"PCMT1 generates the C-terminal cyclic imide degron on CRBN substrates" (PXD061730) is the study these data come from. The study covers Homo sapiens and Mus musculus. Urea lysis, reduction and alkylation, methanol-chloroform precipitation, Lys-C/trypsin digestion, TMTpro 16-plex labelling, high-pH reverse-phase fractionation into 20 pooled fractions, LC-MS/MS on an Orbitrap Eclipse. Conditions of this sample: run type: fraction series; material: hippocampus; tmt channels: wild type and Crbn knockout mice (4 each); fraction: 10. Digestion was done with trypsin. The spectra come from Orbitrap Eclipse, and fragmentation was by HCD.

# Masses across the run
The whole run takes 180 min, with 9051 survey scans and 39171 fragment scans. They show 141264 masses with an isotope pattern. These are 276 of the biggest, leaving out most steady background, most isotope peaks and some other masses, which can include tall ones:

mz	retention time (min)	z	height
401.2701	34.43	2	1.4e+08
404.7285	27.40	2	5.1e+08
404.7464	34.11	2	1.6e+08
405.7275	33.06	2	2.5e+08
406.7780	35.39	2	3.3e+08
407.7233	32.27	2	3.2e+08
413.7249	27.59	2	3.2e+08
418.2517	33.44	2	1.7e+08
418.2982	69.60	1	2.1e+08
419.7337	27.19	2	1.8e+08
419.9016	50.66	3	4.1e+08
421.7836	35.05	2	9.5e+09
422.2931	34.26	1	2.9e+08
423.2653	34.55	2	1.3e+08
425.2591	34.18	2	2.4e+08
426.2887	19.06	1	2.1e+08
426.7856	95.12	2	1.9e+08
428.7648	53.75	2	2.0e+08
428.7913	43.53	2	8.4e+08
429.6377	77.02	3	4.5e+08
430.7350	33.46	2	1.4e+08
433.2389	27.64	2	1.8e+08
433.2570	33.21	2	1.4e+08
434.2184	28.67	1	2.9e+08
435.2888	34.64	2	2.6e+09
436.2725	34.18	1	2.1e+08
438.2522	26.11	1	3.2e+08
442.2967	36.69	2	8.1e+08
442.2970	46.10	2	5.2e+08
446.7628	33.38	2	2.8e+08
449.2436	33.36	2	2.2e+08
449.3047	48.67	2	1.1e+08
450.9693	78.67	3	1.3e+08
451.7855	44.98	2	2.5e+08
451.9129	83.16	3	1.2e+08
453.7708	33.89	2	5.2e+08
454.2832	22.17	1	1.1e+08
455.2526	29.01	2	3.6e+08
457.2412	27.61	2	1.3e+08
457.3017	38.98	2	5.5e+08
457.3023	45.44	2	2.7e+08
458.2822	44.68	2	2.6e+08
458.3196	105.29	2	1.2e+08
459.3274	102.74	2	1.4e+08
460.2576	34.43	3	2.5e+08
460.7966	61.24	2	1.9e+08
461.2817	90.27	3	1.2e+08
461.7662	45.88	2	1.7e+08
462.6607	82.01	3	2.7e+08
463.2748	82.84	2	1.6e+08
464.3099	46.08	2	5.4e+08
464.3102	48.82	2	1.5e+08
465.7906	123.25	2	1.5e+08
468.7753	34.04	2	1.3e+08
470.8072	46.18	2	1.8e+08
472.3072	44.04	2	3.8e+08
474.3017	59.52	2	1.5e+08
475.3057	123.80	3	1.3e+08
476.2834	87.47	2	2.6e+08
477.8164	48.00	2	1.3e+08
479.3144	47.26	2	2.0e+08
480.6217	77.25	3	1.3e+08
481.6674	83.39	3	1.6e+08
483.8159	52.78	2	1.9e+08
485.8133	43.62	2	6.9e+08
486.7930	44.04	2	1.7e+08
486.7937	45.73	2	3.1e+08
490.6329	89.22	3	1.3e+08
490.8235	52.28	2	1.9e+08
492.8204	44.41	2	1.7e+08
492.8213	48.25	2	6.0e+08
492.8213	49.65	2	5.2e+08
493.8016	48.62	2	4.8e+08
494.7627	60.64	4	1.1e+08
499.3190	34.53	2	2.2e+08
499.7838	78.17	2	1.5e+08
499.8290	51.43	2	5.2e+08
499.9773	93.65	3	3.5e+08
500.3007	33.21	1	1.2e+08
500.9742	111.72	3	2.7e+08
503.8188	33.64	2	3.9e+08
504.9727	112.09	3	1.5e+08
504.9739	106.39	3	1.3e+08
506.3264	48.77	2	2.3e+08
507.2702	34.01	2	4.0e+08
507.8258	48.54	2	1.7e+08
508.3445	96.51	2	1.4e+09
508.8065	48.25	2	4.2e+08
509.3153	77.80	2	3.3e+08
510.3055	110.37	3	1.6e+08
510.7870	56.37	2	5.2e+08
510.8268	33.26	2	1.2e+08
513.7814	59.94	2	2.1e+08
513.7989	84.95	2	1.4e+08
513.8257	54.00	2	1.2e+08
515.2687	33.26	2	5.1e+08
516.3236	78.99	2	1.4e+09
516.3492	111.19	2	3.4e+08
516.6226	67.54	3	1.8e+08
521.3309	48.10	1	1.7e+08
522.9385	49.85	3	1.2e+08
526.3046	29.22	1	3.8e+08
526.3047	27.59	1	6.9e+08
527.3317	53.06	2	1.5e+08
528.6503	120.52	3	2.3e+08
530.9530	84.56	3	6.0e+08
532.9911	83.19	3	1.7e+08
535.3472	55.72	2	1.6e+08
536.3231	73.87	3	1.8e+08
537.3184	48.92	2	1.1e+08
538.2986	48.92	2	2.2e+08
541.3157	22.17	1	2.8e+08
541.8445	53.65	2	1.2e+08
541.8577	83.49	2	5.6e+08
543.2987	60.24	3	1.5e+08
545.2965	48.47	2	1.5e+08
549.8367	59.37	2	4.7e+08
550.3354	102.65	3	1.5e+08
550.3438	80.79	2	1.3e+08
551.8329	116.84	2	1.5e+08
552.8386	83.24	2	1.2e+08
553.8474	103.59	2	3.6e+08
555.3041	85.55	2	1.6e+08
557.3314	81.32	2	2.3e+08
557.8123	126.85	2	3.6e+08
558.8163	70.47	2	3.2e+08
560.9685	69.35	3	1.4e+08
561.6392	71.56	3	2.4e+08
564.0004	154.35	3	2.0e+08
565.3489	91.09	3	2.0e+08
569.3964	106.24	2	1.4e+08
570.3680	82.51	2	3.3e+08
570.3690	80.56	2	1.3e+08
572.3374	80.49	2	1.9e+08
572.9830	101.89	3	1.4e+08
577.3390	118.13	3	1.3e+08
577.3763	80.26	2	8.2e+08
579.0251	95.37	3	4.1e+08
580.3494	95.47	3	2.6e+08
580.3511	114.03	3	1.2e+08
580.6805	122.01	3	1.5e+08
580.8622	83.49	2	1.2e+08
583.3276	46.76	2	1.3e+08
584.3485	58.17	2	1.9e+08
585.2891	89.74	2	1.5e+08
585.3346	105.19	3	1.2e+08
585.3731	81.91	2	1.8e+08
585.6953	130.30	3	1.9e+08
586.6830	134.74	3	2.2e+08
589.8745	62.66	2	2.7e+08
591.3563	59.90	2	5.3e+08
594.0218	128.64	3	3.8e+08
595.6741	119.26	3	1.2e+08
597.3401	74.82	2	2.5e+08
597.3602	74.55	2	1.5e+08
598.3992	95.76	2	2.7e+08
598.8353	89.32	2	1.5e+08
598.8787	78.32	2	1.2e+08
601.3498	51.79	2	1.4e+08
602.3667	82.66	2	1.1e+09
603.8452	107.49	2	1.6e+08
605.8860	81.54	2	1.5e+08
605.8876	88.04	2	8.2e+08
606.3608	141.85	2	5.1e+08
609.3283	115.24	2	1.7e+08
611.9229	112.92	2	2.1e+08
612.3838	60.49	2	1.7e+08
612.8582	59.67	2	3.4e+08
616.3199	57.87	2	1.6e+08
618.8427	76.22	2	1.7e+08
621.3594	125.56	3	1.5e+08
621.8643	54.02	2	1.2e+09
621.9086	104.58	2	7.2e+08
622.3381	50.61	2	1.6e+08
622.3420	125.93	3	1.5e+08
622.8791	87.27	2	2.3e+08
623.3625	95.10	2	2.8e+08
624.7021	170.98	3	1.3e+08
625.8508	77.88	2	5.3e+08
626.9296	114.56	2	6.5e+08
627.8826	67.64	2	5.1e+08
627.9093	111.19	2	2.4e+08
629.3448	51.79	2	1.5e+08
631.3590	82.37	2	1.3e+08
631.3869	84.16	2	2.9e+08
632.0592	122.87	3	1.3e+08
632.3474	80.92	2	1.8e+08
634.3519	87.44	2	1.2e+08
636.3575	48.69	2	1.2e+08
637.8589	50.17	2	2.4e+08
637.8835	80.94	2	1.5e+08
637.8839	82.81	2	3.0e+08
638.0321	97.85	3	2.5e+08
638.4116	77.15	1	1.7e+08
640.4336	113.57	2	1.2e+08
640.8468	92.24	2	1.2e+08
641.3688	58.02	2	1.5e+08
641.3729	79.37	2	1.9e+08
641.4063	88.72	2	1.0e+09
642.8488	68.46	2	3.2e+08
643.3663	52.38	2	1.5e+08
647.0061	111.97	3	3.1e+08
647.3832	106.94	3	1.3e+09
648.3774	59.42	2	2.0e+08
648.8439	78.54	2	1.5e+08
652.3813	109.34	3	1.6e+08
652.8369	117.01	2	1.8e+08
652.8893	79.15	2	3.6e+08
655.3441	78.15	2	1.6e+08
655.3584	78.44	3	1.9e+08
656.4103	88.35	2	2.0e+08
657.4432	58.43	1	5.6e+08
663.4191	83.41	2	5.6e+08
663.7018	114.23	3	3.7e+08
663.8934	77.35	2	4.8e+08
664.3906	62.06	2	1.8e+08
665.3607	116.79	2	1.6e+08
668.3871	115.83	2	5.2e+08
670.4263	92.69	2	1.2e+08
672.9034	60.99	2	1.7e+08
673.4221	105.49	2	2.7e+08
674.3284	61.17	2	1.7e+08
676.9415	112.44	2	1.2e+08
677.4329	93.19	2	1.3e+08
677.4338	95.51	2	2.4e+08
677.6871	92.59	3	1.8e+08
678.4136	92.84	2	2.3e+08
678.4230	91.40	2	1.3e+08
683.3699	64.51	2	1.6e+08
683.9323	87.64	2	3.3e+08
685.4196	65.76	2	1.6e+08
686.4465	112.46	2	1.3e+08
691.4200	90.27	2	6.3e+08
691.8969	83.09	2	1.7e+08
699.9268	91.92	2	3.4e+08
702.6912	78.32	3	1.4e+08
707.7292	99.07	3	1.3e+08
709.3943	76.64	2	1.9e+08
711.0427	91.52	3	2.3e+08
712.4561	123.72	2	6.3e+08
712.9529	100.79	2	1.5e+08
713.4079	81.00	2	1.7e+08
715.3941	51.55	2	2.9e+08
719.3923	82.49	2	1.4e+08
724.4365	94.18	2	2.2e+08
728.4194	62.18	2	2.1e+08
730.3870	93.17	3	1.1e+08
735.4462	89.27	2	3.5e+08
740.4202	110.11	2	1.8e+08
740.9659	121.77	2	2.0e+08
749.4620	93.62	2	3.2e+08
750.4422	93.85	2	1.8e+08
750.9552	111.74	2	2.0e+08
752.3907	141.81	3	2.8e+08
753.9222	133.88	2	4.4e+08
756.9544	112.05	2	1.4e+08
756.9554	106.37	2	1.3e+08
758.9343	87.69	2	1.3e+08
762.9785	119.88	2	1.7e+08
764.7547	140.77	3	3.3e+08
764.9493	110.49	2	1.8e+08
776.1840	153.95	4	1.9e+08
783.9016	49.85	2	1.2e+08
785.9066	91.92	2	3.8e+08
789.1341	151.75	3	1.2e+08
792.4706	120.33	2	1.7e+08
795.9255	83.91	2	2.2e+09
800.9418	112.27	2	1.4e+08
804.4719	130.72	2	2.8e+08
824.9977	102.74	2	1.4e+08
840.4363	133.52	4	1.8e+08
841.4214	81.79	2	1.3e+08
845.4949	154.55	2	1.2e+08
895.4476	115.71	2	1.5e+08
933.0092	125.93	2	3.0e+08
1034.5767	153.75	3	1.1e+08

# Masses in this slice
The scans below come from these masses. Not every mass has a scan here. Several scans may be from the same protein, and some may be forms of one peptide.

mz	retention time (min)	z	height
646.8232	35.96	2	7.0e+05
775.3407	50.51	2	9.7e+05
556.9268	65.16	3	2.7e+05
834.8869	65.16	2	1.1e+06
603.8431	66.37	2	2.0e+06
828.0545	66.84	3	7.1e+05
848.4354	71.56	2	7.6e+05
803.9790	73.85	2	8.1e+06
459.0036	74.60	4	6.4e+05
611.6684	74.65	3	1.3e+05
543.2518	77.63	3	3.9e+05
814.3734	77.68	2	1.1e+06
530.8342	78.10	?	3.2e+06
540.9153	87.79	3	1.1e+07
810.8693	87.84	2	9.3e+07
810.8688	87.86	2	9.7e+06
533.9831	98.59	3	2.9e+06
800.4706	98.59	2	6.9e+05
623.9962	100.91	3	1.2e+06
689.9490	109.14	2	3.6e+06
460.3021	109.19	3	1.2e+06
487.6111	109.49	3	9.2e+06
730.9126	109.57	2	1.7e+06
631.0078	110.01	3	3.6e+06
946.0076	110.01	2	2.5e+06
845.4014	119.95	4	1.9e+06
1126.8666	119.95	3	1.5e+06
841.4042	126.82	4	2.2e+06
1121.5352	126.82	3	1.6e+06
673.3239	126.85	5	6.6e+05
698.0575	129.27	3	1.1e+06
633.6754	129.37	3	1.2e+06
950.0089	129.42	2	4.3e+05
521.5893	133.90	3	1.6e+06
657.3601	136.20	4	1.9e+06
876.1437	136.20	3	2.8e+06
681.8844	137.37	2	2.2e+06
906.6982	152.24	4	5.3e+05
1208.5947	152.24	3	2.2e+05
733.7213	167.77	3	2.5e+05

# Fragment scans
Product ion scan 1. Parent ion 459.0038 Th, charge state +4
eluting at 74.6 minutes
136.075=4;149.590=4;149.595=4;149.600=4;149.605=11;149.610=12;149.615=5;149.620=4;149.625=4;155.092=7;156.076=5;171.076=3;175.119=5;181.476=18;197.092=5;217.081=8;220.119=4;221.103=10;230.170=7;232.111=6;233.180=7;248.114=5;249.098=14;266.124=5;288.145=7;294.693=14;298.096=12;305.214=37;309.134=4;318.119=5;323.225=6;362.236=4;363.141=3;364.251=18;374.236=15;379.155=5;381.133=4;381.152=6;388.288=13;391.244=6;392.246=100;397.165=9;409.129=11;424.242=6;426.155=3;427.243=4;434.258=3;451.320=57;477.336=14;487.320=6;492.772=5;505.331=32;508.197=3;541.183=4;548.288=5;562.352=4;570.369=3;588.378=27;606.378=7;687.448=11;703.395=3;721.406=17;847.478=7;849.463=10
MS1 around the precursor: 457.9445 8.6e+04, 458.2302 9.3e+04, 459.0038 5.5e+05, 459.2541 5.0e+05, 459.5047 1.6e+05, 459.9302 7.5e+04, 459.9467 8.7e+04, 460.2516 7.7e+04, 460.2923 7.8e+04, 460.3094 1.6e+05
Candidates, best first: {"[+304.2071]-SLTDQHC[+57.0215]VHK[+304.2071]": "confident, 99%"}
Peak assignments:
b1	392.246
y1	451.320
intact tag	305.214
b2	505.331
y2	588.378
a1	364.251
b4	721.406
y2²⁺	294.693
a2	477.336
HC[+57.0215] internal	298.096
y3	687.448
b5	849.463
HC[+57.0215]V internal	397.165
TD internal	217.081
b3	606.378
y4	847.478
b2-H2O	487.320
DQH internal	381.152
y4²⁺	424.242
QH internal	266.124
y6-NH3²⁺	548.288
y5²⁺	492.772
DQHC[+57.0215] internal	541.183
QHC[+57.0215] internal	426.155
y2-H2O	570.369
b4-H2O	703.395

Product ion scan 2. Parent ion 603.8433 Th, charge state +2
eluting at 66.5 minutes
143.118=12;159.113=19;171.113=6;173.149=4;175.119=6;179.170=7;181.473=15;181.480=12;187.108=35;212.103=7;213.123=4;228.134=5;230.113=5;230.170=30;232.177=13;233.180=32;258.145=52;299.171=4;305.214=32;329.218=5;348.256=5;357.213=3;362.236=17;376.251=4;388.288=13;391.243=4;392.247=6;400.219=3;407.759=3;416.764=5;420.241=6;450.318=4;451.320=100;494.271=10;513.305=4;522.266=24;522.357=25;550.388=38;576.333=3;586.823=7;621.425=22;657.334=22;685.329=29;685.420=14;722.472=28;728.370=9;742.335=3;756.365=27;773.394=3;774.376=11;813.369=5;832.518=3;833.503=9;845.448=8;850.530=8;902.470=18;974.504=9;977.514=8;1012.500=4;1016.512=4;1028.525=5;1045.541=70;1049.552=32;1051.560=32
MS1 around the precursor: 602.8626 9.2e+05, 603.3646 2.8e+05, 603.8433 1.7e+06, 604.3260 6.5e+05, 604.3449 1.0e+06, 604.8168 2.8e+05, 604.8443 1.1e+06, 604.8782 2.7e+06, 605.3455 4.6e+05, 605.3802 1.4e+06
Candidates, best first: not identified

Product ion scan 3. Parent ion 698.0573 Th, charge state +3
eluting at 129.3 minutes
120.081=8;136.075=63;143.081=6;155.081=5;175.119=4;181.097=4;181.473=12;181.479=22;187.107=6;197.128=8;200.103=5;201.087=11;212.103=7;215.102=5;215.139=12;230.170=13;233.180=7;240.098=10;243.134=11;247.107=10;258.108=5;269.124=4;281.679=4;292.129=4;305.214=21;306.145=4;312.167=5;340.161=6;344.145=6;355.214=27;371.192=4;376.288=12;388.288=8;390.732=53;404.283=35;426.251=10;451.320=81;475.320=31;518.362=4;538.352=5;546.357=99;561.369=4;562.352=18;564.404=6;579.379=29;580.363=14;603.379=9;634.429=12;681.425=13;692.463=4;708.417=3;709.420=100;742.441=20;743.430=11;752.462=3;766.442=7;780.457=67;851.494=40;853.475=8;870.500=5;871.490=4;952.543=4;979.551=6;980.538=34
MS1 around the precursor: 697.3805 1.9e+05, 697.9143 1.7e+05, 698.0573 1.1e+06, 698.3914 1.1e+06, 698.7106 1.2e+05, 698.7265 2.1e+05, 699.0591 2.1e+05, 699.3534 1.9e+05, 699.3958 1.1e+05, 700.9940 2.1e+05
Candidates, best first: {"[+304.2071]-VAAYAAQ[+0.9840]LEQYQK[+304.2071]": "fairly confident, 95%"}
Peak assignments:
b4	709.420
b3	546.357
y1	451.320
b5	780.457
imm(Y)	136.075
b6	851.494
b1	404.283
b7	980.538
b2	475.320
y2	579.379
intact tag	305.214
y3	742.441
y2-NH3	562.352
a4	681.425
Q[+0.9840]L-CO internal	215.139
a1	376.288
Q[+0.9840]L internal	243.134
AQ[+0.9840] internal	201.087
EQ-H2O internal	240.098
y4-NH3	853.475
AA internal	143.081
EQ internal	258.108
y4	870.500
y2-NH3²⁺	281.679
LEQ internal	371.192
y2-H2O	561.369
a3	518.362
a7	952.543
QY internal	292.129
AAY internal	306.145
a5	752.462

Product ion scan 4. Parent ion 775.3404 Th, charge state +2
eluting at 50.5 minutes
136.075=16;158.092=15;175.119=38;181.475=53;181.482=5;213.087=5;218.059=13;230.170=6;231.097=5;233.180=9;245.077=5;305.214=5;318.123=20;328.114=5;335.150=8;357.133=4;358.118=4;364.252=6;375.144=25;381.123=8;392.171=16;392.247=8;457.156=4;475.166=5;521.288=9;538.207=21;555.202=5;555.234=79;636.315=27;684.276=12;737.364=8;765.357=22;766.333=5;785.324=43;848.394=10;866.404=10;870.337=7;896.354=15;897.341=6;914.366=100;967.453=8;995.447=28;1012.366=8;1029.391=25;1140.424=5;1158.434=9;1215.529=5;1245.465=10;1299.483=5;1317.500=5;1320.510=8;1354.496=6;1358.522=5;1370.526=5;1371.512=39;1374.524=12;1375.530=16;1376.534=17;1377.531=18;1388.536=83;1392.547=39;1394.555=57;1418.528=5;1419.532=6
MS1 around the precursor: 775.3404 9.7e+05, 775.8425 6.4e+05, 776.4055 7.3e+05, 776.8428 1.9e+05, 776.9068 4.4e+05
Candidates, best first: {"[+304.2071]-SEDETEYGC[+57.0215]R": "confident, 99%"}
Peak assignments:
y7	914.366
y4	555.234
y6	785.324
y1	175.119
b6	995.447
b3	636.315
y8	1029.391
y3-NH3	375.144
b4	765.357
y4-NH3	538.207
y2-NH3	318.123
y3	392.171
imm(Y)	136.075
y1-NH3	158.092
y7-H2O	896.354
GC[+57.0215] internal	218.059
y5	684.276
b5-H2O	848.394
b5	866.404
y9	1158.434
b2	521.288
b1	392.247
a6	967.453
y8-NH3	1012.366
y2	335.150
a4	737.364
YGC[+57.0215] internal	381.123
y7-NH3	897.341
a1	364.252
ET internal	231.097
EDET internal	475.166
y9-H2O	1140.424
precursor-H2O²⁺	766.333
intact tag	305.214
ED internal	245.077
ET-H2O internal	213.087
b8	1215.529

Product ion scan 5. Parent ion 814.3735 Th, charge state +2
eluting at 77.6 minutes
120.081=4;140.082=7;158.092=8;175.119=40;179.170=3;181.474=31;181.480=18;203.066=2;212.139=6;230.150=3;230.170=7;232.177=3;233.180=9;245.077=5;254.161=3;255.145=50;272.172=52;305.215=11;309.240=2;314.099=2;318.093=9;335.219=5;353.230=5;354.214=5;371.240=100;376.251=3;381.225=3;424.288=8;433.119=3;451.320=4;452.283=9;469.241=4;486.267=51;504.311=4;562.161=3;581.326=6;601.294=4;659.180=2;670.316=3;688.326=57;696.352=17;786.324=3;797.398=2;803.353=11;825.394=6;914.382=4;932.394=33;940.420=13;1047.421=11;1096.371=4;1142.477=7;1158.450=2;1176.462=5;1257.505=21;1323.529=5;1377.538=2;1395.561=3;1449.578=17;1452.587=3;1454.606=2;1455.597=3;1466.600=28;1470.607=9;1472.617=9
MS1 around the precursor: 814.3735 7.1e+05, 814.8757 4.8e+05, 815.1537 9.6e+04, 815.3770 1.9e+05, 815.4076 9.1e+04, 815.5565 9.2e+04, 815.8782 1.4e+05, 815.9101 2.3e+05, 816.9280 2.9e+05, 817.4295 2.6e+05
Candidates, best first: {"[+304.2071]-FEDEDSDDVPR": "confident, 99%"}
Peak assignments:
y3	371.240
y6	688.326
y2	272.172
y4	486.267
y2-NH3	255.145
y1	175.119
y8	932.394
b8	1257.505
b3	696.352
b5	940.420
intact tag	305.215
y7	803.353
y9	1047.421
b1	452.283
DSD internal	318.093
y1-NH3	158.092
a1	424.288
b7	1142.477
b4	825.394
b2	581.326
y3-NH3	354.214
y3-H2O	353.230
y10	1176.462
ED internal	245.077
y8-H2O	914.382
y4-NH3	469.241
y5	601.294
imm(F)	120.081
y2-H2O	254.161
y6-H2O	670.316
y7-NH3	786.324
DSDD internal	433.119
y10-H2O	1158.450
DS internal	203.066
a4	797.398

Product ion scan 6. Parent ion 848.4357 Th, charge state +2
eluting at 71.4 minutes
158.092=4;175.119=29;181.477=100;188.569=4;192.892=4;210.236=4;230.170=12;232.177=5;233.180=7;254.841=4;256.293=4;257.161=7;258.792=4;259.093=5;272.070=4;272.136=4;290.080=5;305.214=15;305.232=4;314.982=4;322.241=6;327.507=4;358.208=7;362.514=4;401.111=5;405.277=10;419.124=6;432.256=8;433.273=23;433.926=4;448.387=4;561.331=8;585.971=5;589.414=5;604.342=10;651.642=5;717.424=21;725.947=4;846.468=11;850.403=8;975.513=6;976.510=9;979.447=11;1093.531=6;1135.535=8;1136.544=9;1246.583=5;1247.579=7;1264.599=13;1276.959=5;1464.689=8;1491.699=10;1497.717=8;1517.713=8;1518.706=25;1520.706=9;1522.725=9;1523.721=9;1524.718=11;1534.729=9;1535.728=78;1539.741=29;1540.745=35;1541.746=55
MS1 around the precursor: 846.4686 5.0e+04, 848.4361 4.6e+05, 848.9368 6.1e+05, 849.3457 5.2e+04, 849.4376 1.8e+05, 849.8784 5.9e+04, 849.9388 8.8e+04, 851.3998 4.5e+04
Candidates, best first: {"[+304.2071]-QQC[+57.0215]EELATGTVR": "confident, 99%"}
Peak assignments:
y1	175.119
b1	433.273
y7	717.424
intact tag	305.214
b5	979.447
y8	846.468
a1	405.277
y6	604.342
y10 M+1	1136.544
b2	561.331
b4	850.403
y10	1135.535
y4	432.256
y2-NH3	257.161
b8-NH3	1247.579
y3-NH3	358.208
C[+57.0215]EE internal	419.124
y9	975.513
C[+57.0215]EE-H2O internal	401.111
y1-NH3	158.092

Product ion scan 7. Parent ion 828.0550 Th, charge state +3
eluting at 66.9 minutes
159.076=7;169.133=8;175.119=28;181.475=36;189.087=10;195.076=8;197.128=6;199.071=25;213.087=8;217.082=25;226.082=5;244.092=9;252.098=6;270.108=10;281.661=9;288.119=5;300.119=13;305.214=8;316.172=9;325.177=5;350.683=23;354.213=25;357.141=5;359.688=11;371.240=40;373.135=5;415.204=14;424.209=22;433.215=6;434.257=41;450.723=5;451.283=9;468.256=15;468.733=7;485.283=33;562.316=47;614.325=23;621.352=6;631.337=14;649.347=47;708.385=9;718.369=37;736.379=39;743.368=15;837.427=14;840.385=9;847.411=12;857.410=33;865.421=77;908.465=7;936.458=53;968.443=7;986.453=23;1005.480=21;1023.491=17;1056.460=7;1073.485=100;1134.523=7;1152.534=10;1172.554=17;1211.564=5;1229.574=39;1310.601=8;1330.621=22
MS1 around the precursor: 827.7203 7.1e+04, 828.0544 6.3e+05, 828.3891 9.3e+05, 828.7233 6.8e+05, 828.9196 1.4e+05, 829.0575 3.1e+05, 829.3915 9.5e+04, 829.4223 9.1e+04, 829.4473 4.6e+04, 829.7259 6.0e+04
Candidates, best first: {"[+304.2071]-EQSSEASETGVSENEENPVR": "confident, 99%"}
Peak assignments:
y9	1073.485
b5	865.421
b6	936.458
b3	649.347
b2	562.316
b1	434.257
y3	371.240
y11	1229.574
b4	736.379
b4-H2O	718.369
y4	485.283
y7	857.410
y1	175.119
SE internal	217.082
y3-NH3	354.213
SE-H2O internal	199.071
y5	614.325
y8	986.453
y12	1330.621
b7-H2O	1005.480
b7	1023.491
y10	1172.554
y4-NH3	468.256
y6	743.368
b3-H2O	631.337
a5	837.427
b5-H2O	847.411
SE-CO internal	189.087
SEA-H2O internal	270.108
b8	1152.534
y7-NH3	840.385
a4	708.385
EN internal	244.092
b10	1310.601
PV-CO internal	169.133
intact tag	305.214
AS internal	159.076
a6	908.465
y9-NH3	1056.460
y8-H2O	968.443
b8-H2O	1134.523
PV internal	197.128
a3	621.352
ENE internal	373.135
SEA internal	288.119
y11-H2O	1211.564
EN-H2O internal	226.082

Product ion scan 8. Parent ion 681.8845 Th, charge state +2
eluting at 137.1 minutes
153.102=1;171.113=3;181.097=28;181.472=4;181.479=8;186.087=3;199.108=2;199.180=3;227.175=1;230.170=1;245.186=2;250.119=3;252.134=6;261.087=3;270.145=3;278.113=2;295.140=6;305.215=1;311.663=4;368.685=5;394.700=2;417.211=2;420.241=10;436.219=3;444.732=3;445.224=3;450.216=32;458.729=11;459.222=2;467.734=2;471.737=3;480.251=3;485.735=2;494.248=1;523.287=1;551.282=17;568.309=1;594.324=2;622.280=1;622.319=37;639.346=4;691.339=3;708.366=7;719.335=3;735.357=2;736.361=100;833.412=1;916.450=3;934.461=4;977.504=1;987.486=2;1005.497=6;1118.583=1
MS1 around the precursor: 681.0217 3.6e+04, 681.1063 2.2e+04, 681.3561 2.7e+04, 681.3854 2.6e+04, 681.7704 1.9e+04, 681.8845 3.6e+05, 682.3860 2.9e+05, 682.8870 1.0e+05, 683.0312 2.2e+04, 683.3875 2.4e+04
Candidates, best first: {"[+304.2071]-DMANPTALLL": "confident, 99%"}
Peak assignments:
b4	736.361
b3	622.319
PT-H2O internal	181.097
b2	551.282
b1	420.241
a4	708.366
PTA-H2O internal	252.134
b7	1005.497
b6	934.461
PT-CO internal	171.113
b6-H2O	916.450
PTA internal	270.145
AN internal	186.087
b4-NH3	719.335
a3	594.324
b7-H2O	987.486
PT internal	199.108
y2	245.186
a7	977.504
a2	523.287
b8	1118.583
b5	833.412
intact tag	305.215
y2-H2O	227.175

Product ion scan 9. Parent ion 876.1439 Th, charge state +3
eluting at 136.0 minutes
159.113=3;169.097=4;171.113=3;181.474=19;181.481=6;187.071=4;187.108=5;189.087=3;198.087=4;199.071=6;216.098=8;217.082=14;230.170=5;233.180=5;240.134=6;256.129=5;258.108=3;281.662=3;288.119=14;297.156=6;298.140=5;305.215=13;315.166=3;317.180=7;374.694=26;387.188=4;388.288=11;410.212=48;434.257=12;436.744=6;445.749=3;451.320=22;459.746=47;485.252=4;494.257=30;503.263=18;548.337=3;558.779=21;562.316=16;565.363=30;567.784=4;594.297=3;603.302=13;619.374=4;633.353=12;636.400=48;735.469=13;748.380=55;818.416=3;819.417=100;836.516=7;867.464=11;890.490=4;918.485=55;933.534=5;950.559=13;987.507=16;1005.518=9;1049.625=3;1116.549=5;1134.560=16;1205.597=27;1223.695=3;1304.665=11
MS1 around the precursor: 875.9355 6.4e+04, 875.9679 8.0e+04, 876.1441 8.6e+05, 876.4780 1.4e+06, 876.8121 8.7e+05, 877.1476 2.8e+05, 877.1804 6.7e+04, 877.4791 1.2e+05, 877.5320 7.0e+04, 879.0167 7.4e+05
Candidates, best first: {"[+304.2071]-EQAN[+0.9840]AVSEAVVSSVNTVANK[+304.2071]": "confident, 99%"}
Peak assignments:
b5	819.417
b6	918.485
b4	748.380
y3	636.400
y2	565.363
b9	1205.597
y1	451.320
b7-H2O	987.507
b8	1134.560
b2	562.316
SE internal	217.082
SEA internal	288.119
y6	950.559
intact tag	305.215
y4	735.469
b3	633.353
b1	434.257
b10	1304.665
b7	1005.518
NT internal	216.098
y5	836.516
SE-H2O internal	199.071
VNT-H2O internal	297.156
VS internal	187.108
b8-H2O	1116.549
y6-NH3	933.534
AVSE internal	387.188
a6	890.490
NT-H2O internal	198.087
y3-NH3	619.374
AN[+0.9840] internal	187.071
VS-H2O internal	169.097
y9	1223.695
y2-NH3	548.337
VS-CO internal	159.113
VNT internal	315.166
y7	1049.625
SE-CO internal	189.087
AN[+0.9840]A internal	258.108
AV internal	171.113

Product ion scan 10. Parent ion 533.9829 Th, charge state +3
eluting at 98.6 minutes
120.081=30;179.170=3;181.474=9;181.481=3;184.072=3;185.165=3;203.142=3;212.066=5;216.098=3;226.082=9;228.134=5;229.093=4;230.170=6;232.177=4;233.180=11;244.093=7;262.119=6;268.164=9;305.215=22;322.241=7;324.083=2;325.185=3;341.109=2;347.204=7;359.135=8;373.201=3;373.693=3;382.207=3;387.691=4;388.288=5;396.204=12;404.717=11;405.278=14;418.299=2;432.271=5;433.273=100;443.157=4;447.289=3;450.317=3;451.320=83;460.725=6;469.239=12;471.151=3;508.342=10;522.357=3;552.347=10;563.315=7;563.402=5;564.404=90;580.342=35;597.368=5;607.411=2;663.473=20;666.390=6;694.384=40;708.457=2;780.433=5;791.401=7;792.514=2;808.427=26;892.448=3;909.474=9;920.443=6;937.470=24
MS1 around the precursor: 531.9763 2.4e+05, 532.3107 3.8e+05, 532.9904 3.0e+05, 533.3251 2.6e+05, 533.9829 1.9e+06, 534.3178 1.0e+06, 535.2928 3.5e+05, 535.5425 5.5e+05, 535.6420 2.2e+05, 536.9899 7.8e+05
Candidates, best first: {"[+304.2071]-QFNNEVLK[+304.2071]": "confident, 99%"}
Peak assignments:
b1	433.273
y2	564.404
y1	451.320
b3	694.384
b2	580.342
imm(F)	120.081
b4	808.427
b5	937.470
intact tag	305.215
y3	663.473
a1	405.278
a2	552.347
NE-H2O internal	226.082
a5	909.474
NE internal	244.093
b2-NH3	563.315
b4-NH3	791.401
b5-NH3	920.443
FN internal	262.119
a3	666.390
a4	780.433
NN internal	229.093
NE-CO internal	216.098
y4	792.514

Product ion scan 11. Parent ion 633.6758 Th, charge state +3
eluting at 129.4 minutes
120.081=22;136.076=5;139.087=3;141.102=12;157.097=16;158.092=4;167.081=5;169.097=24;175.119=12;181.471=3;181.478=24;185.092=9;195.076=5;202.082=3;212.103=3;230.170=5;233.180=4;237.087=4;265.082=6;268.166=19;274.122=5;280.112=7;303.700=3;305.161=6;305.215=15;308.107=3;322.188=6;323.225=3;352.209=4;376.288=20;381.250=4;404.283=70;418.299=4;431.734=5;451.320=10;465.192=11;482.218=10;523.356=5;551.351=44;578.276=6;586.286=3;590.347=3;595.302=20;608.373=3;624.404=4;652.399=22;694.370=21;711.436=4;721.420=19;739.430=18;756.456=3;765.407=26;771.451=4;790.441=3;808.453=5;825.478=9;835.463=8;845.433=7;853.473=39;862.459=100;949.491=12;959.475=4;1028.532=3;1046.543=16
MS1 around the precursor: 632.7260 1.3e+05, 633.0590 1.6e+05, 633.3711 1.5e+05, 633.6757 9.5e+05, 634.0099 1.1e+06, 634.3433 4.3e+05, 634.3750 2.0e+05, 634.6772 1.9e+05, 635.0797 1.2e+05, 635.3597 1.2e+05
Candidates, best first: {"[+304.2071]-VFTSNPSPAVLC[+57.0215]FR": "confident, 99%"}
Peak assignments:
y7	862.459
b1	404.283
b2	551.351
b5	853.473
y6	765.407
PA internal	169.097
b3	652.399
imm(F)	120.081
y5	694.370
y4	595.302
a1	376.288
b4-H2O	721.420
PAV internal	268.166
b4	739.430
PS-CO internal	157.097
y9	1046.543
intact tag	305.215
PA-CO internal	141.102
y8	949.491
y1	175.119
y3-NH3	465.192
y3	482.218
a5	825.478
PS internal	185.092
b5-H2O	835.463
y7-NH3	845.433
C[+57.0215]F-CO internal	280.112
y2-NH3	305.161
y4-NH3	578.276
y2	322.188
a2	523.356
LC[+57.0215] internal	274.122
y7²⁺	431.734
PS-H2O internal	167.081
PAVL internal	381.250
y1-NH3	158.092
a4	711.436
a3	624.404
SN internal	202.082
C[+57.0215]F internal	308.107
NP internal	212.103
y9-H2O	1028.532

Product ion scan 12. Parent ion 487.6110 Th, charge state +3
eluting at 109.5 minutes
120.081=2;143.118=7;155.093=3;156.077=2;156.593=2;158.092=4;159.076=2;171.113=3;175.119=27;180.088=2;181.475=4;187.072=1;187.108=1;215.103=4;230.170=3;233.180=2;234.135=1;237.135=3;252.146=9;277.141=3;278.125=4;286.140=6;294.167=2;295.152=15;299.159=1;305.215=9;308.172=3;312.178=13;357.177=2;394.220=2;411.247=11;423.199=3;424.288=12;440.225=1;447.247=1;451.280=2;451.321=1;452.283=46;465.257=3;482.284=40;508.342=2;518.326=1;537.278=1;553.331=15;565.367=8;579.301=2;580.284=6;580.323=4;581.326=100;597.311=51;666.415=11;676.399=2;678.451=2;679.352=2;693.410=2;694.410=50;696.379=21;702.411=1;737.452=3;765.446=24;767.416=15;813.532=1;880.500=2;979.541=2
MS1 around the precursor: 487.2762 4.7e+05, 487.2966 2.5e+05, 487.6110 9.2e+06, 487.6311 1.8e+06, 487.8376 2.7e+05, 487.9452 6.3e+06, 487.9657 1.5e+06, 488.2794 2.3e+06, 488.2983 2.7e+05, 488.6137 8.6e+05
Candidates, best first: {"[+304.2071]-FELAVDAVHR": "confident, 99%"}
Peak assignments:
b2	581.326
y5	597.311
b3	694.410
b1	452.283
y4	482.284
y1	175.119
b4	765.446
y6	696.379
a2	553.331
y2-NH3	295.152
y7	767.416
y2	312.178
a1	424.288
y3	411.247
a3	666.415
intact tag	305.215
AV-CO internal	143.118
y5-NH3	580.284
AVD internal	286.140
y1-NH3	158.092
VD internal	215.103
y4-NH3	465.257
a4	737.452
VH internal	237.135
AV internal	171.113
DAVH internal	423.199
AVH internal	308.172
imm(F)	120.081
y3-NH3	394.220
DA-CO internal	159.076
AVDA internal	357.177
y6-NH3	679.352
y5-H2O	579.301
b3-H2O	676.399
y2²⁺	156.593
b6	979.541
y8	880.500
y2-H2O	294.167
y5²⁺	299.159
VD-CO internal	187.108
DA internal	187.072

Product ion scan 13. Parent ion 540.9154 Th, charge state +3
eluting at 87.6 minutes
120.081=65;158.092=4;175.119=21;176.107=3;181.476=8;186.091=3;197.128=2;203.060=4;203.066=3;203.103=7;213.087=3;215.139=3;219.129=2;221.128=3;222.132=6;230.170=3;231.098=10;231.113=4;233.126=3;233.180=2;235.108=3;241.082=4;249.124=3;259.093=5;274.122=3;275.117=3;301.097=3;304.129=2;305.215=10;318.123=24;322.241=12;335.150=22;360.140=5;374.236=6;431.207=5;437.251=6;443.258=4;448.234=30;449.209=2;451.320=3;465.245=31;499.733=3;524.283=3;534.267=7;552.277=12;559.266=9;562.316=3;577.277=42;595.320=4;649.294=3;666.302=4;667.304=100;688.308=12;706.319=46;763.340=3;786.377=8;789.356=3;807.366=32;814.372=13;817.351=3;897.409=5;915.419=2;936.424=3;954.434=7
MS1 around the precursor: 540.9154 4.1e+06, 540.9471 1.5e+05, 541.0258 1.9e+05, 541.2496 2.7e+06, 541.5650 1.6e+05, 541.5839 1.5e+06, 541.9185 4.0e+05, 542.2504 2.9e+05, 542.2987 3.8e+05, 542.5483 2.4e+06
Candidates, best first: {"[+304.2071]-C[+57.0215]SDFTEEIC[+57.0215]R": "confident, 99%"}
Peak assignments:
b3	667.304
imm(F)	120.081
y5	706.319
y4	577.277
y6	807.366
b1	465.245
y3	448.234
y2-NH3	318.123
y2	335.150
y1	175.119
b4	814.372
y5-H2O	688.308
b2	552.277
intact tag	305.215
TE internal	231.098
y4-H2O	559.266
a4	786.377
y7	954.434
b2-H2O	534.267
TE-CO internal	203.103
a1	437.251
EE internal	259.093
TEE internal	360.140
b5-H2O	897.409
y3-NH3	431.207
y1-NH3	158.092
FT-H2O internal	231.113
EE-H2O internal	241.082
TE-H2O internal	213.087
y7-H2O	936.424
a2	524.283
b3-H2O	649.294
SD internal	203.066
IC[+57.0215] internal	274.122
FT-CO internal	221.128
FT internal	249.124
y6-H2O	789.356
b5	915.419

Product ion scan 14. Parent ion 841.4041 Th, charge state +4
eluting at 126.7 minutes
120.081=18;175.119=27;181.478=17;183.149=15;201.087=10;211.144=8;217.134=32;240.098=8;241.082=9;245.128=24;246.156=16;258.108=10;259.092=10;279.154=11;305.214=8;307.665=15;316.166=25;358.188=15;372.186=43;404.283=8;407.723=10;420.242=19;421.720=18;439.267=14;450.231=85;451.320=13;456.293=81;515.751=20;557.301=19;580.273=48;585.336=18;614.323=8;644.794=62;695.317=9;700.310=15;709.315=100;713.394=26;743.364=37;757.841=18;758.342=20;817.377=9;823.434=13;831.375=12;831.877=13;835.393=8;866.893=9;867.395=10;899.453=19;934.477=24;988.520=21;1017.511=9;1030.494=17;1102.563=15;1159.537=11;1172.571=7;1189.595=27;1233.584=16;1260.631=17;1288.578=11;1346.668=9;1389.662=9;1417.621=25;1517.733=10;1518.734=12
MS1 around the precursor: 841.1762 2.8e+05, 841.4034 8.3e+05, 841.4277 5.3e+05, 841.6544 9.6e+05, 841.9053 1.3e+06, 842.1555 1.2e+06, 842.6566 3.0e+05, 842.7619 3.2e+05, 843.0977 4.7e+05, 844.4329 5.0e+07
Candidates, best first: {"[+304.2071]-DHGEVGMEEEPFALGAEASNFQQEPIAR": "confident, 99%"}
Peak assignments:
b10²⁺	709.315
b6²⁺	450.231
y4	456.293
b9²⁺	644.794
b8²⁺	580.273
b4²⁺	372.186
b4	743.364
PF-CO internal	217.134
y10	1189.595
y1	175.119
y6	713.394
b10	1417.621
PFA internal	316.166
PF internal	245.128
y8	988.520
b7²⁺	515.751
b11²⁺ M+1	758.342
b1	420.242
b6	899.453
b2	557.301
b11²⁺	757.841
y5	585.336
b5²⁺	421.720
imm(F)	120.081
y11	1260.631
b7	1030.494
y2	246.156
b10-H2O²⁺	700.310
PI-CO internal	183.149
y9	1102.563
b3²⁺	307.665
y4-NH3	439.267
b12²⁺ M+1	831.877
y7-H2O	823.434
y14 M+1	1518.734
b12²⁺	831.375
b8	1159.537
b9	1288.578
b2²⁺	279.154
b13²⁺ M+1	867.395
AE internal	201.087
QE internal	258.108
EE internal	259.092
y14	1517.733
EE-H2O internal	241.082
b13²⁺	866.893
intact tag	305.214
b3	614.323
PI internal	211.144
QE-H2O internal	240.098
y10-NH3	1172.571
Likely interfering peptide: [+304.2071]-LDETGNLMISEGHFASETIR, charge 3, m/z 842.09; its peaks: b6 934.477, y9 1017.511, y11 1233.584, y12 1346.668

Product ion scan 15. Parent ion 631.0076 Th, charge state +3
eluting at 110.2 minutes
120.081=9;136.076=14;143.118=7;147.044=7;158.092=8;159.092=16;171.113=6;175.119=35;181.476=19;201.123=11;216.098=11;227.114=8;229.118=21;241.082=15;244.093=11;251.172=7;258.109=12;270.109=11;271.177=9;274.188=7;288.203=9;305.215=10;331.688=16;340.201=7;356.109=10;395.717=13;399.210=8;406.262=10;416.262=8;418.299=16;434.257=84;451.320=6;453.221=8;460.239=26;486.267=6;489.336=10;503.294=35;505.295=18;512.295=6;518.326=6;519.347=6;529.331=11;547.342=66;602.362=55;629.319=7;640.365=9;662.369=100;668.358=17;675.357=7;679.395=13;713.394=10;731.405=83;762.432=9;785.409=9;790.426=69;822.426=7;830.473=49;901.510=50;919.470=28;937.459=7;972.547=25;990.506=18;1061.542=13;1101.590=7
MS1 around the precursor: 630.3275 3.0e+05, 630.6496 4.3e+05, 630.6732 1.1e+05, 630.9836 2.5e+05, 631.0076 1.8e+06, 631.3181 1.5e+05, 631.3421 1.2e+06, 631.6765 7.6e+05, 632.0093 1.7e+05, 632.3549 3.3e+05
Candidates, best first: {"[+304.2071]-EIDQEAAVEVSQLR": "confident, 99%"}
Peak assignments:
b3	662.369
b1	434.257
y6	731.405
b4	790.426
b2	547.342
y5	602.362
y8	901.510
y7	830.473
y1	175.119
y4	503.294
b5	919.470
y9	972.547
ID internal	229.118
b6	990.506
b7	1061.542
QE internal	258.109
DQ internal	244.093
b2-H2O	529.331
SQ internal	216.098
ID-CO internal	201.123
intact tag	305.215
y6-H2O	713.394
a1	406.262
y2	288.203
y2-NH3	271.177
a4	762.432
y1-NH3	158.092
y3	416.262
y10	1101.590
AV-CO internal	143.118
a2	519.347
y4-NH3	486.267
AV internal	171.113

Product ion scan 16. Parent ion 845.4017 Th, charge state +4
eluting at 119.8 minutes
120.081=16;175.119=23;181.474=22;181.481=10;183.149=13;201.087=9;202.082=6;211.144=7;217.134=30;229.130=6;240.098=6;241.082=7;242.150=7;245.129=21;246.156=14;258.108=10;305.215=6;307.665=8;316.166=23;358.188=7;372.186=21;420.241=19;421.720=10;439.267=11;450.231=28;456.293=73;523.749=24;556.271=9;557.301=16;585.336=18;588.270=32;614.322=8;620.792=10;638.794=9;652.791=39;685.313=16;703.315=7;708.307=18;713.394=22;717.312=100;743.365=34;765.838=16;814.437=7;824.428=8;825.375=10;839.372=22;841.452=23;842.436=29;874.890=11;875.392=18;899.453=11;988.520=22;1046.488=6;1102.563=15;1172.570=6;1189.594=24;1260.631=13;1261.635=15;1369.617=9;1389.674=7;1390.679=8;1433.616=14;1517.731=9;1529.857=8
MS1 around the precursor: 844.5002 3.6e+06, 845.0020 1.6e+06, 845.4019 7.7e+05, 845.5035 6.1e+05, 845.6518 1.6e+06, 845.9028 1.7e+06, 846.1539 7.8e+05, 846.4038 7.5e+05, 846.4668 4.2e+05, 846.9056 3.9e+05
Against scan 14, the neutral mass is about 15.99 Da heavier. Recurring here: scan 14's y4, y5, y6, y8, y9, y10, y11 and y14. Moved by the same mass, divided by the ion's charge: that scan's b7 to 1046.488, b7²⁺ to 523.749, b8²⁺ to 588.270, b9²⁺ to 652.791, b10 to 1433.616.
Candidates, best first: {"[+304.2071]-DHGEVGM[+15.9949]EEEPFALGAEASNFQQEPIAR": "confident, 99%"}
Peak assignments:
b10²⁺	717.312
y4	456.293
b9²⁺	652.791
b4	743.365
b8²⁺	588.270
PF-CO internal	217.134
b5	842.436
b6²⁺	450.231
b7²⁺	523.749
y10	1189.594
y1	175.119
y7	841.452
PFA internal	316.166
y8	988.520
y6	713.394
b12²⁺	839.372
b4²⁺	372.186
PF internal	245.129
b1	420.241
b10-H2O²⁺	708.307
b13²⁺ M+1	875.392
y5	585.336
imm(F)	120.081
b2	557.301
b11²⁺	765.838
y11 M+1	1261.635
y9	1102.563
y2	246.156
b10	1433.616
PI-CO internal	183.149
y11	1260.631
b6	899.453
b13²⁺	874.890
y4-NH3	439.267
b5²⁺	421.720
QE internal	258.108
b10-CH4SO	1369.617
AE internal	201.087
y14	1517.731
b3²⁺	307.665
b3	614.322
b5-H2O	824.428
y12 M+1	1390.679
ALG internal	242.150
PI internal	211.144
y12	1389.674
a5	814.437
QE-H2O internal	240.098
intact tag	305.215
SN internal	202.082
y2-NH3	229.130
y10-NH3	1172.570
b7	1046.488

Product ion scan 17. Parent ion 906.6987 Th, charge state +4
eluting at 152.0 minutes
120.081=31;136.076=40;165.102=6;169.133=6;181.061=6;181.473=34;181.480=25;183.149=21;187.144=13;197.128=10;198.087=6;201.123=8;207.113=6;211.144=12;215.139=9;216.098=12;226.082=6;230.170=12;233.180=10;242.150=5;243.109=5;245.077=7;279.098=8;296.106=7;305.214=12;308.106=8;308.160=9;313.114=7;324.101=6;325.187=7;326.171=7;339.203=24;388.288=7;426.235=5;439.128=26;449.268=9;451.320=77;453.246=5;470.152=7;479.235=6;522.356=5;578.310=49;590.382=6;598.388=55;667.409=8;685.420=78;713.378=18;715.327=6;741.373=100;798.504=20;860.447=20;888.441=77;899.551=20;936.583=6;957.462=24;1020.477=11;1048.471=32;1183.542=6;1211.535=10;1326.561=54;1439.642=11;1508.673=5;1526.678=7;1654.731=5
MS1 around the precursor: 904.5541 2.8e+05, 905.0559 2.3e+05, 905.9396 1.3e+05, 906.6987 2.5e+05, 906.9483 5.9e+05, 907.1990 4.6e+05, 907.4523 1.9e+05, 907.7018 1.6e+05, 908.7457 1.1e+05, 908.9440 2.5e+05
Candidates, best first: {"[+304.2071]-GSEYFC[+57.0215]YDLSQNPIQSSSDEITLSFK[+304.2071]": "confident, 99%"}
Peak assignments:
b4	741.373
y3	685.420
b5	888.441
y1	451.320
y2	598.388
b8	1326.561
b3	578.310
imm(Y)	136.076
b6	1048.471
imm(F)	120.081
C[+57.0215]YD internal	439.128
PIQ internal	339.203
PI-CO internal	183.149
y5	899.551
a5	860.447
y4	798.504
a4	713.378
IT-CO internal	187.144
intact tag	305.214
PI internal	211.144
SQ internal	216.098
a6	1020.477
b9	1439.642
IT-H2O internal	197.128
b7	1211.535
b2	449.268
IT internal	215.139
y3-H2O	667.409
LS internal	201.123
FC[+57.0215] internal	308.106
YD internal	279.098
DE internal	245.077
C[+57.0215]Y-CO internal	296.106
b10	1526.678
NPI internal	325.187
SQ-H2O internal	198.087
a7	1183.542
C[+57.0215]Y internal	324.101
IQ internal	242.150
b11	1654.731
PIQS internal	426.235
b10-H2O	1508.673
QN internal	243.109
QNPI internal	453.246

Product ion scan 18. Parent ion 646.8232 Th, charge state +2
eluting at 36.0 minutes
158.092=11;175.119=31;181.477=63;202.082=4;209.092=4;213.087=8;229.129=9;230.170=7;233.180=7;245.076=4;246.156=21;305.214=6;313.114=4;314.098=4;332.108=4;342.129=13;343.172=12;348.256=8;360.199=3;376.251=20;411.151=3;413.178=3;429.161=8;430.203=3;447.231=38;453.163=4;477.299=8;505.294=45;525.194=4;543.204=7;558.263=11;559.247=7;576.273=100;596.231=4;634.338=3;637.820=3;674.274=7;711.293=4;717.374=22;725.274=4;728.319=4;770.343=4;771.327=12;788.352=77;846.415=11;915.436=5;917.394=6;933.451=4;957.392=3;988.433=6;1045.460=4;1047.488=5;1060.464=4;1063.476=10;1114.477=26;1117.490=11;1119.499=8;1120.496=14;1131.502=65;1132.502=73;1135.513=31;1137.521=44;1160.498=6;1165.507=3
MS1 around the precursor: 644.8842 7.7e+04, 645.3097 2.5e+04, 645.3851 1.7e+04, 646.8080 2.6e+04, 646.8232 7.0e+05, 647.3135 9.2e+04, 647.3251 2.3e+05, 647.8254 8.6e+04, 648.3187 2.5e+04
Candidates, best first: {"[+304.2071]-AEPDESNAR": "confident, 99%"}
Peak assignments:
y5	576.273
y7	788.352
b2	505.294
y4	447.231
y1	175.119
b4	717.374
y2	246.156
b1	376.251
EPD internal	342.129
y7-NH3	771.327
y3-NH3	343.172
y5-H2O	558.263
b5	846.415
y1-NH3	158.092
y2-NH3	229.129
a2	477.299
PD internal	213.087
a1	348.256
PDES internal	429.161
y6-NH3	674.274
y5-NH3	559.247
PDESN internal	543.204
y8	917.394
intact tag	305.214
b6-H2O	915.436
b7	1047.488
b6	933.451
DE internal	245.076
SN internal	202.082
DES-H2O internal	314.098
y7-H2O	770.343
DES internal	332.108
y3	360.199
precursor-H2O²⁺	637.820
y4-NH3	430.203

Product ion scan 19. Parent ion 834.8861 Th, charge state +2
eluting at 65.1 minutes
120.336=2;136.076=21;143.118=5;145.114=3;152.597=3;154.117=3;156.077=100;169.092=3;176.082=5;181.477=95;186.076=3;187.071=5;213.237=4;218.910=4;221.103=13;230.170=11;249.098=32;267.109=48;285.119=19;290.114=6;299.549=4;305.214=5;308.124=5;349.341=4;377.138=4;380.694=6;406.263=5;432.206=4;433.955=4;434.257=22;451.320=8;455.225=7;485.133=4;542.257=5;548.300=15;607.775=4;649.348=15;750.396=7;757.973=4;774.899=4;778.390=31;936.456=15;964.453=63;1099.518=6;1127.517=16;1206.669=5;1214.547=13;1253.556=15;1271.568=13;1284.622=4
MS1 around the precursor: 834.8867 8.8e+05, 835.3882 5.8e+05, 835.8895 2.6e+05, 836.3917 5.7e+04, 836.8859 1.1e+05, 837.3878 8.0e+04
Candidates, best first: {"[+304.2071]-ENTEGEYSGIEH": "confident, 99%"}
Peak assignments:
y1	156.077
b6	964.453
y2-H2O	267.109
b4	778.390
b1	434.257
imm(Y)	136.076
y2	285.119
b7	1127.517
b2	548.300
b3	649.348
a6	936.456
b9-H2O	1253.556
b9	1271.568
b8	1214.547
a4	750.396
y4	455.225
a7	1099.518
YSG-H2O internal	290.114
a1	406.263
EG internal	187.071
y5	542.257
YSG internal	308.124
intact tag	305.214

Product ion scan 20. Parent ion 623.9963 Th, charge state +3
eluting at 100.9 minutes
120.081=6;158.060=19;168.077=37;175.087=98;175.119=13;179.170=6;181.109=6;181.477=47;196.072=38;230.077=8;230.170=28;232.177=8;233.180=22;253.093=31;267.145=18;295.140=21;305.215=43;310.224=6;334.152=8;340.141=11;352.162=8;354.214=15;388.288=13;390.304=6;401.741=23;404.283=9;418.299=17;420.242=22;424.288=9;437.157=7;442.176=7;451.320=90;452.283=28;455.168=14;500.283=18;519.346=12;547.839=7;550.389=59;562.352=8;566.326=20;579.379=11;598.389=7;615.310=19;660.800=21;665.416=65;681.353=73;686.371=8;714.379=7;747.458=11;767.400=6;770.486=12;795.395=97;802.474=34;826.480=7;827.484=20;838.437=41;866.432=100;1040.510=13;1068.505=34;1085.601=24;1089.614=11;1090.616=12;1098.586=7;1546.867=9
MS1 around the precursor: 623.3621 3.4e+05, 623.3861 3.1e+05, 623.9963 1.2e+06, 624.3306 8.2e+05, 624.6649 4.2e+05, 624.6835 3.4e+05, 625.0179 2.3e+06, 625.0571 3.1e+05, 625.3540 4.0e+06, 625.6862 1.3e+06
Candidates, best first: {"[+304.2071]-FNDNAW[+15.9949]HDVK[+304.2071]": "fairly confident, 90%"}
Peak assignments:
b5	866.432
b4	795.395
y1	451.320
b3	681.353
y3	665.416
y2	550.389
intact tag	305.215
a5	838.437
b6	1068.505
y4	802.474
HD internal	253.093
b1	452.283
y4²⁺	401.741
b8²⁺	660.800
b2	566.326
W[+15.9949]HD internal	455.168
a6	1040.510
W[+15.9949]H internal	340.141
a1	424.288
HDV internal	352.162
ND internal	230.077
imm(F)	120.081
a4	767.400

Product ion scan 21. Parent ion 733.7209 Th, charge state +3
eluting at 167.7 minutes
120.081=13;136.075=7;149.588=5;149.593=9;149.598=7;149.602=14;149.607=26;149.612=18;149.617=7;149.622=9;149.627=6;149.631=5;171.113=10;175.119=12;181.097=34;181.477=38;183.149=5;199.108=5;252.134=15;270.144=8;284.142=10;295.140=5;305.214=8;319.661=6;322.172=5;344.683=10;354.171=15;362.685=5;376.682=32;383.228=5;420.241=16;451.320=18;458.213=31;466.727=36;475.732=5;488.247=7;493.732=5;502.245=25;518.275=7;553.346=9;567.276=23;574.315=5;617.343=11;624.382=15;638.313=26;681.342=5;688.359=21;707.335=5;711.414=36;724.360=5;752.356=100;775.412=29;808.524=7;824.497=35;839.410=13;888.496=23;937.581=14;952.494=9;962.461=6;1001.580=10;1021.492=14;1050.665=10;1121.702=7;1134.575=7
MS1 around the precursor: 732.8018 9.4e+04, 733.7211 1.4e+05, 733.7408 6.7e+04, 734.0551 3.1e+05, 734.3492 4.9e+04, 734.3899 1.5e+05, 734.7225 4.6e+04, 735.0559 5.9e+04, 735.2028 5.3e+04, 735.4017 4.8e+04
Candidates, best first: {"[+304.2071]-DM[+15.9949]ANPTALLLSAVMM[+31.9898]LR": "tentative, 50%", "[+304.2071]-DM[+15.9949]ANPTALLLSAVM[+31.9898]MLR": "tentative, 40%"}
The doubt is over which residue is modified.
Peak assignments (best match):
b4	752.356
b3	638.313
b2	567.276
b4-CH4SO	688.359
b1	420.241
PTA-H2O internal	252.134
b7	1021.492
y7	839.410
y1	175.119
y8	952.494
intact tag	305.214
PTA internal	270.144
b8	1134.575
a4	724.360
b3-CH4SO	574.315
y5	681.342
PTAL internal	383.228

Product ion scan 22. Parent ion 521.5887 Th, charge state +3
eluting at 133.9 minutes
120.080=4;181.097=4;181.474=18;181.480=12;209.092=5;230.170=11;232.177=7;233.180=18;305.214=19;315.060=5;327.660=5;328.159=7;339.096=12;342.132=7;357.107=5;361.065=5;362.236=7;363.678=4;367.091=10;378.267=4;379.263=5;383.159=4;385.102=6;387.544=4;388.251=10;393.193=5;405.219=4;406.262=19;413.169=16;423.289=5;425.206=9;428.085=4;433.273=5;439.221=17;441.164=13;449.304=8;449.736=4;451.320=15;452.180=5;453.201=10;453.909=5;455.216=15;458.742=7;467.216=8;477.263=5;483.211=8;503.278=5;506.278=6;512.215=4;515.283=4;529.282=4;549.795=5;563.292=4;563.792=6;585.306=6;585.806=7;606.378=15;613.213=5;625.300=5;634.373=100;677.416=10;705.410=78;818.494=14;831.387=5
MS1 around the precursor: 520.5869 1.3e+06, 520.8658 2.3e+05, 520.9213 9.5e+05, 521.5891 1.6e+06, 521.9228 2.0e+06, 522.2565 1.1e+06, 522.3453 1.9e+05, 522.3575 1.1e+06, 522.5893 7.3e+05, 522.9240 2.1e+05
Candidates, best first: no reliable match

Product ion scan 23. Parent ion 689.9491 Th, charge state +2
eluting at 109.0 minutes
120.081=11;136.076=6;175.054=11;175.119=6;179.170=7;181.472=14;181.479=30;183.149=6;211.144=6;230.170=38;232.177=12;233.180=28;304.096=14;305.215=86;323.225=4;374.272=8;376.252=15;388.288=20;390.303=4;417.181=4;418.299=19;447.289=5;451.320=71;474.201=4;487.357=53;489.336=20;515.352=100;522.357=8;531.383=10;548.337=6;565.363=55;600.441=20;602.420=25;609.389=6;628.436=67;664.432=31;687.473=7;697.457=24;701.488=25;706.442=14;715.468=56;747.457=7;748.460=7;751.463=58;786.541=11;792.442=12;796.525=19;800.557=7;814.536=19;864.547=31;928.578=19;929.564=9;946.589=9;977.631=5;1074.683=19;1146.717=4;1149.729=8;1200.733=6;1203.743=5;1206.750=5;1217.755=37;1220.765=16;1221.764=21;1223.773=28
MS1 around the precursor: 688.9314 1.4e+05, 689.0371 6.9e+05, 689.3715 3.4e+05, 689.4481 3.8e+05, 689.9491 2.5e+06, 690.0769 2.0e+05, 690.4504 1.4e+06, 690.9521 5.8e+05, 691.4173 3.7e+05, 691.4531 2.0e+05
Candidates, best first: {"[+304.2071]-PLLSVNK[+304.2071]": "confident, 99%"}
Peak assignments:
b2	515.352
intact tag	305.215
y1	451.320
b3	628.436
y4	751.463
b4	715.468
y2	565.363
a2	487.357
y5	864.547
y3	664.432
b4-H2O	697.457
a3	600.441
b5	814.536
b6	928.578
b5-H2O	796.525
a5	786.541
a1	374.272
a4	687.473
y2-NH3	548.337
y6	977.631

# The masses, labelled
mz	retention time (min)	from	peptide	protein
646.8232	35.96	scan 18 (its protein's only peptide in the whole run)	[+304.2071]-AEPDESNAR	Ube2n (or a close relative) (rests on one peptide)
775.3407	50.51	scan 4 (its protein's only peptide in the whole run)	[+304.2071]-SEDETEYGC[+57.0215]R	Cert1 (rests on one peptide)
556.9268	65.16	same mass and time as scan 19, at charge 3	[+304.2071]-ENTEGEYSGIEH	Idh3a
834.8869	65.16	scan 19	[+304.2071]-ENTEGEYSGIEH	Idh3a
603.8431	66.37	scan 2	not assigned	-
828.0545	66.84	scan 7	[+304.2071]-EQSSEASETGVSENEENPVR	Pds5a
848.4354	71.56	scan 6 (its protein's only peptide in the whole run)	[+304.2071]-QQC[+57.0215]EELATGTVR	Snx4 (rests on one peptide)
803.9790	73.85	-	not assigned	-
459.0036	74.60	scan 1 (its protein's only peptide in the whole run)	[+304.2071]-SLTDQHC[+57.0215]VHK[+304.2071]	Smg8 (rests on one peptide)
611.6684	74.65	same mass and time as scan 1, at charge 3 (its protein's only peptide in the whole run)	[+304.2071]-SLTDQHC[+57.0215]VHK[+304.2071]	Smg8 (rests on one peptide)
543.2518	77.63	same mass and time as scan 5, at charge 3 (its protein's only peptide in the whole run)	[+304.2071]-FEDEDSDDVPR	Rbm25 (rests on one peptide)
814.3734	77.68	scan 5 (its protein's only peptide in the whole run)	[+304.2071]-FEDEDSDDVPR	Rbm25 (rests on one peptide)
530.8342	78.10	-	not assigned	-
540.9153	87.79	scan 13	[+304.2071]-C[+57.0215]SDFTEEIC[+57.0215]R	Idh3a
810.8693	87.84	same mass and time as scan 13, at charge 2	[+304.2071]-C[+57.0215]SDFTEEIC[+57.0215]R	Idh3a
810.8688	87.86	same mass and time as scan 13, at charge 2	[+304.2071]-C[+57.0215]SDFTEEIC[+57.0215]R	Idh3a
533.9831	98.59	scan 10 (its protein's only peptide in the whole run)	[+304.2071]-QFNNEVLK[+304.2071]	Glipr2 (rests on one peptide)
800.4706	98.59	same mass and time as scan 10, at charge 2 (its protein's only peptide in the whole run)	[+304.2071]-QFNNEVLK[+304.2071]	Glipr2 (rests on one peptide)
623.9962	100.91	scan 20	[+304.2071]-FNDNAW[+15.9949]HDVK[+304.2071]	Nrxn1 (or a close relative)
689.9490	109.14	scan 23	[+304.2071]-PLLSVNK[+304.2071]	Atxn2l
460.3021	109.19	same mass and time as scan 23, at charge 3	[+304.2071]-PLLSVNK[+304.2071]	Atxn2l
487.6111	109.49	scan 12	[+304.2071]-FELAVDAVHR	Atxn2l
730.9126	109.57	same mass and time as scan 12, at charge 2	[+304.2071]-FELAVDAVHR	Atxn2l
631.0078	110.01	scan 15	[+304.2071]-EIDQEAAVEVSQLR	Uqcrfs1
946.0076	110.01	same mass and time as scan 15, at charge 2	[+304.2071]-EIDQEAAVEVSQLR	Uqcrfs1
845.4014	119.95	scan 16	[+304.2071]-DHGEVGM[+15.9949]EEEPFALGAEASNFQQEPIAR	Synpo
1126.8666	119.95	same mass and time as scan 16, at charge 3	[+304.2071]-DHGEVGM[+15.9949]EEEPFALGAEASNFQQEPIAR	Synpo
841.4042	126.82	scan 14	[+304.2071]-DHGEVGMEEEPFALGAEASNFQQEPIAR	Synpo
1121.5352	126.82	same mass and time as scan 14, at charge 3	[+304.2071]-DHGEVGMEEEPFALGAEASNFQQEPIAR	Synpo
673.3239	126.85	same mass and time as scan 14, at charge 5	[+304.2071]-DHGEVGMEEEPFALGAEASNFQQEPIAR	Synpo
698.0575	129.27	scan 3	[+304.2071]-VAAYAAQ[+0.9840]LEQYQK[+304.2071]	Napb
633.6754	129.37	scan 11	[+304.2071]-VFTSNPSPAVLC[+57.0215]FR	Fcho2
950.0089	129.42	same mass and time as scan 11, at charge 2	[+304.2071]-VFTSNPSPAVLC[+57.0215]FR	Fcho2
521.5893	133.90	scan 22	not assigned	-
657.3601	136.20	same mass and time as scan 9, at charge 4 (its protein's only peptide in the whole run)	[+304.2071]-EQAN[+0.9840]AVSEAVVSSVNTVANK[+304.2071]	Sncg (rests on one peptide)
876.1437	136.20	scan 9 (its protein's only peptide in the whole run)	[+304.2071]-EQAN[+0.9840]AVSEAVVSSVNTVANK[+304.2071]	Sncg (rests on one peptide)
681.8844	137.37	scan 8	[+304.2071]-DMANPTALLL	Idh3a
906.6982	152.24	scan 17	[+304.2071]-GSEYFC[+57.0215]YDLSQNPIQSSSDEITLSFK[+304.2071]	Nrxn1
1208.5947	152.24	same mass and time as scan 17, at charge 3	[+304.2071]-GSEYFC[+57.0215]YDLSQNPIQSSSDEITLSFK[+304.2071]	Nrxn1
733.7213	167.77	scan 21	[+304.2071]-DM[+15.9949]ANPTALLLSAVMM[+31.9898]LR (site uncertain)	Idh3a

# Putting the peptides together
- Scans 8, 13, 19 and 21: 4 peptides of Isocitrate dehydrogenase [NAD] subunit alpha, mitochondrial (Idh3a, Q9D6R2). These scans cover residues 147-158, 300-316 and 351-360 of its 366 residues.
- Scans 12 and 23: 2 peptides of Ataxin-2-like protein (Atxn2l, Q7TQH0). These scans cover residues 154-163 and 674-680 of its 1049 residues.
- Scans 17 and 20: 2 peptides of Neurexin-1 (Nrxn1, Q9CS84). These scans cover residues 288-313 and 362-371 of its 1514 residues. 1 of the peptides could also come from a close relative.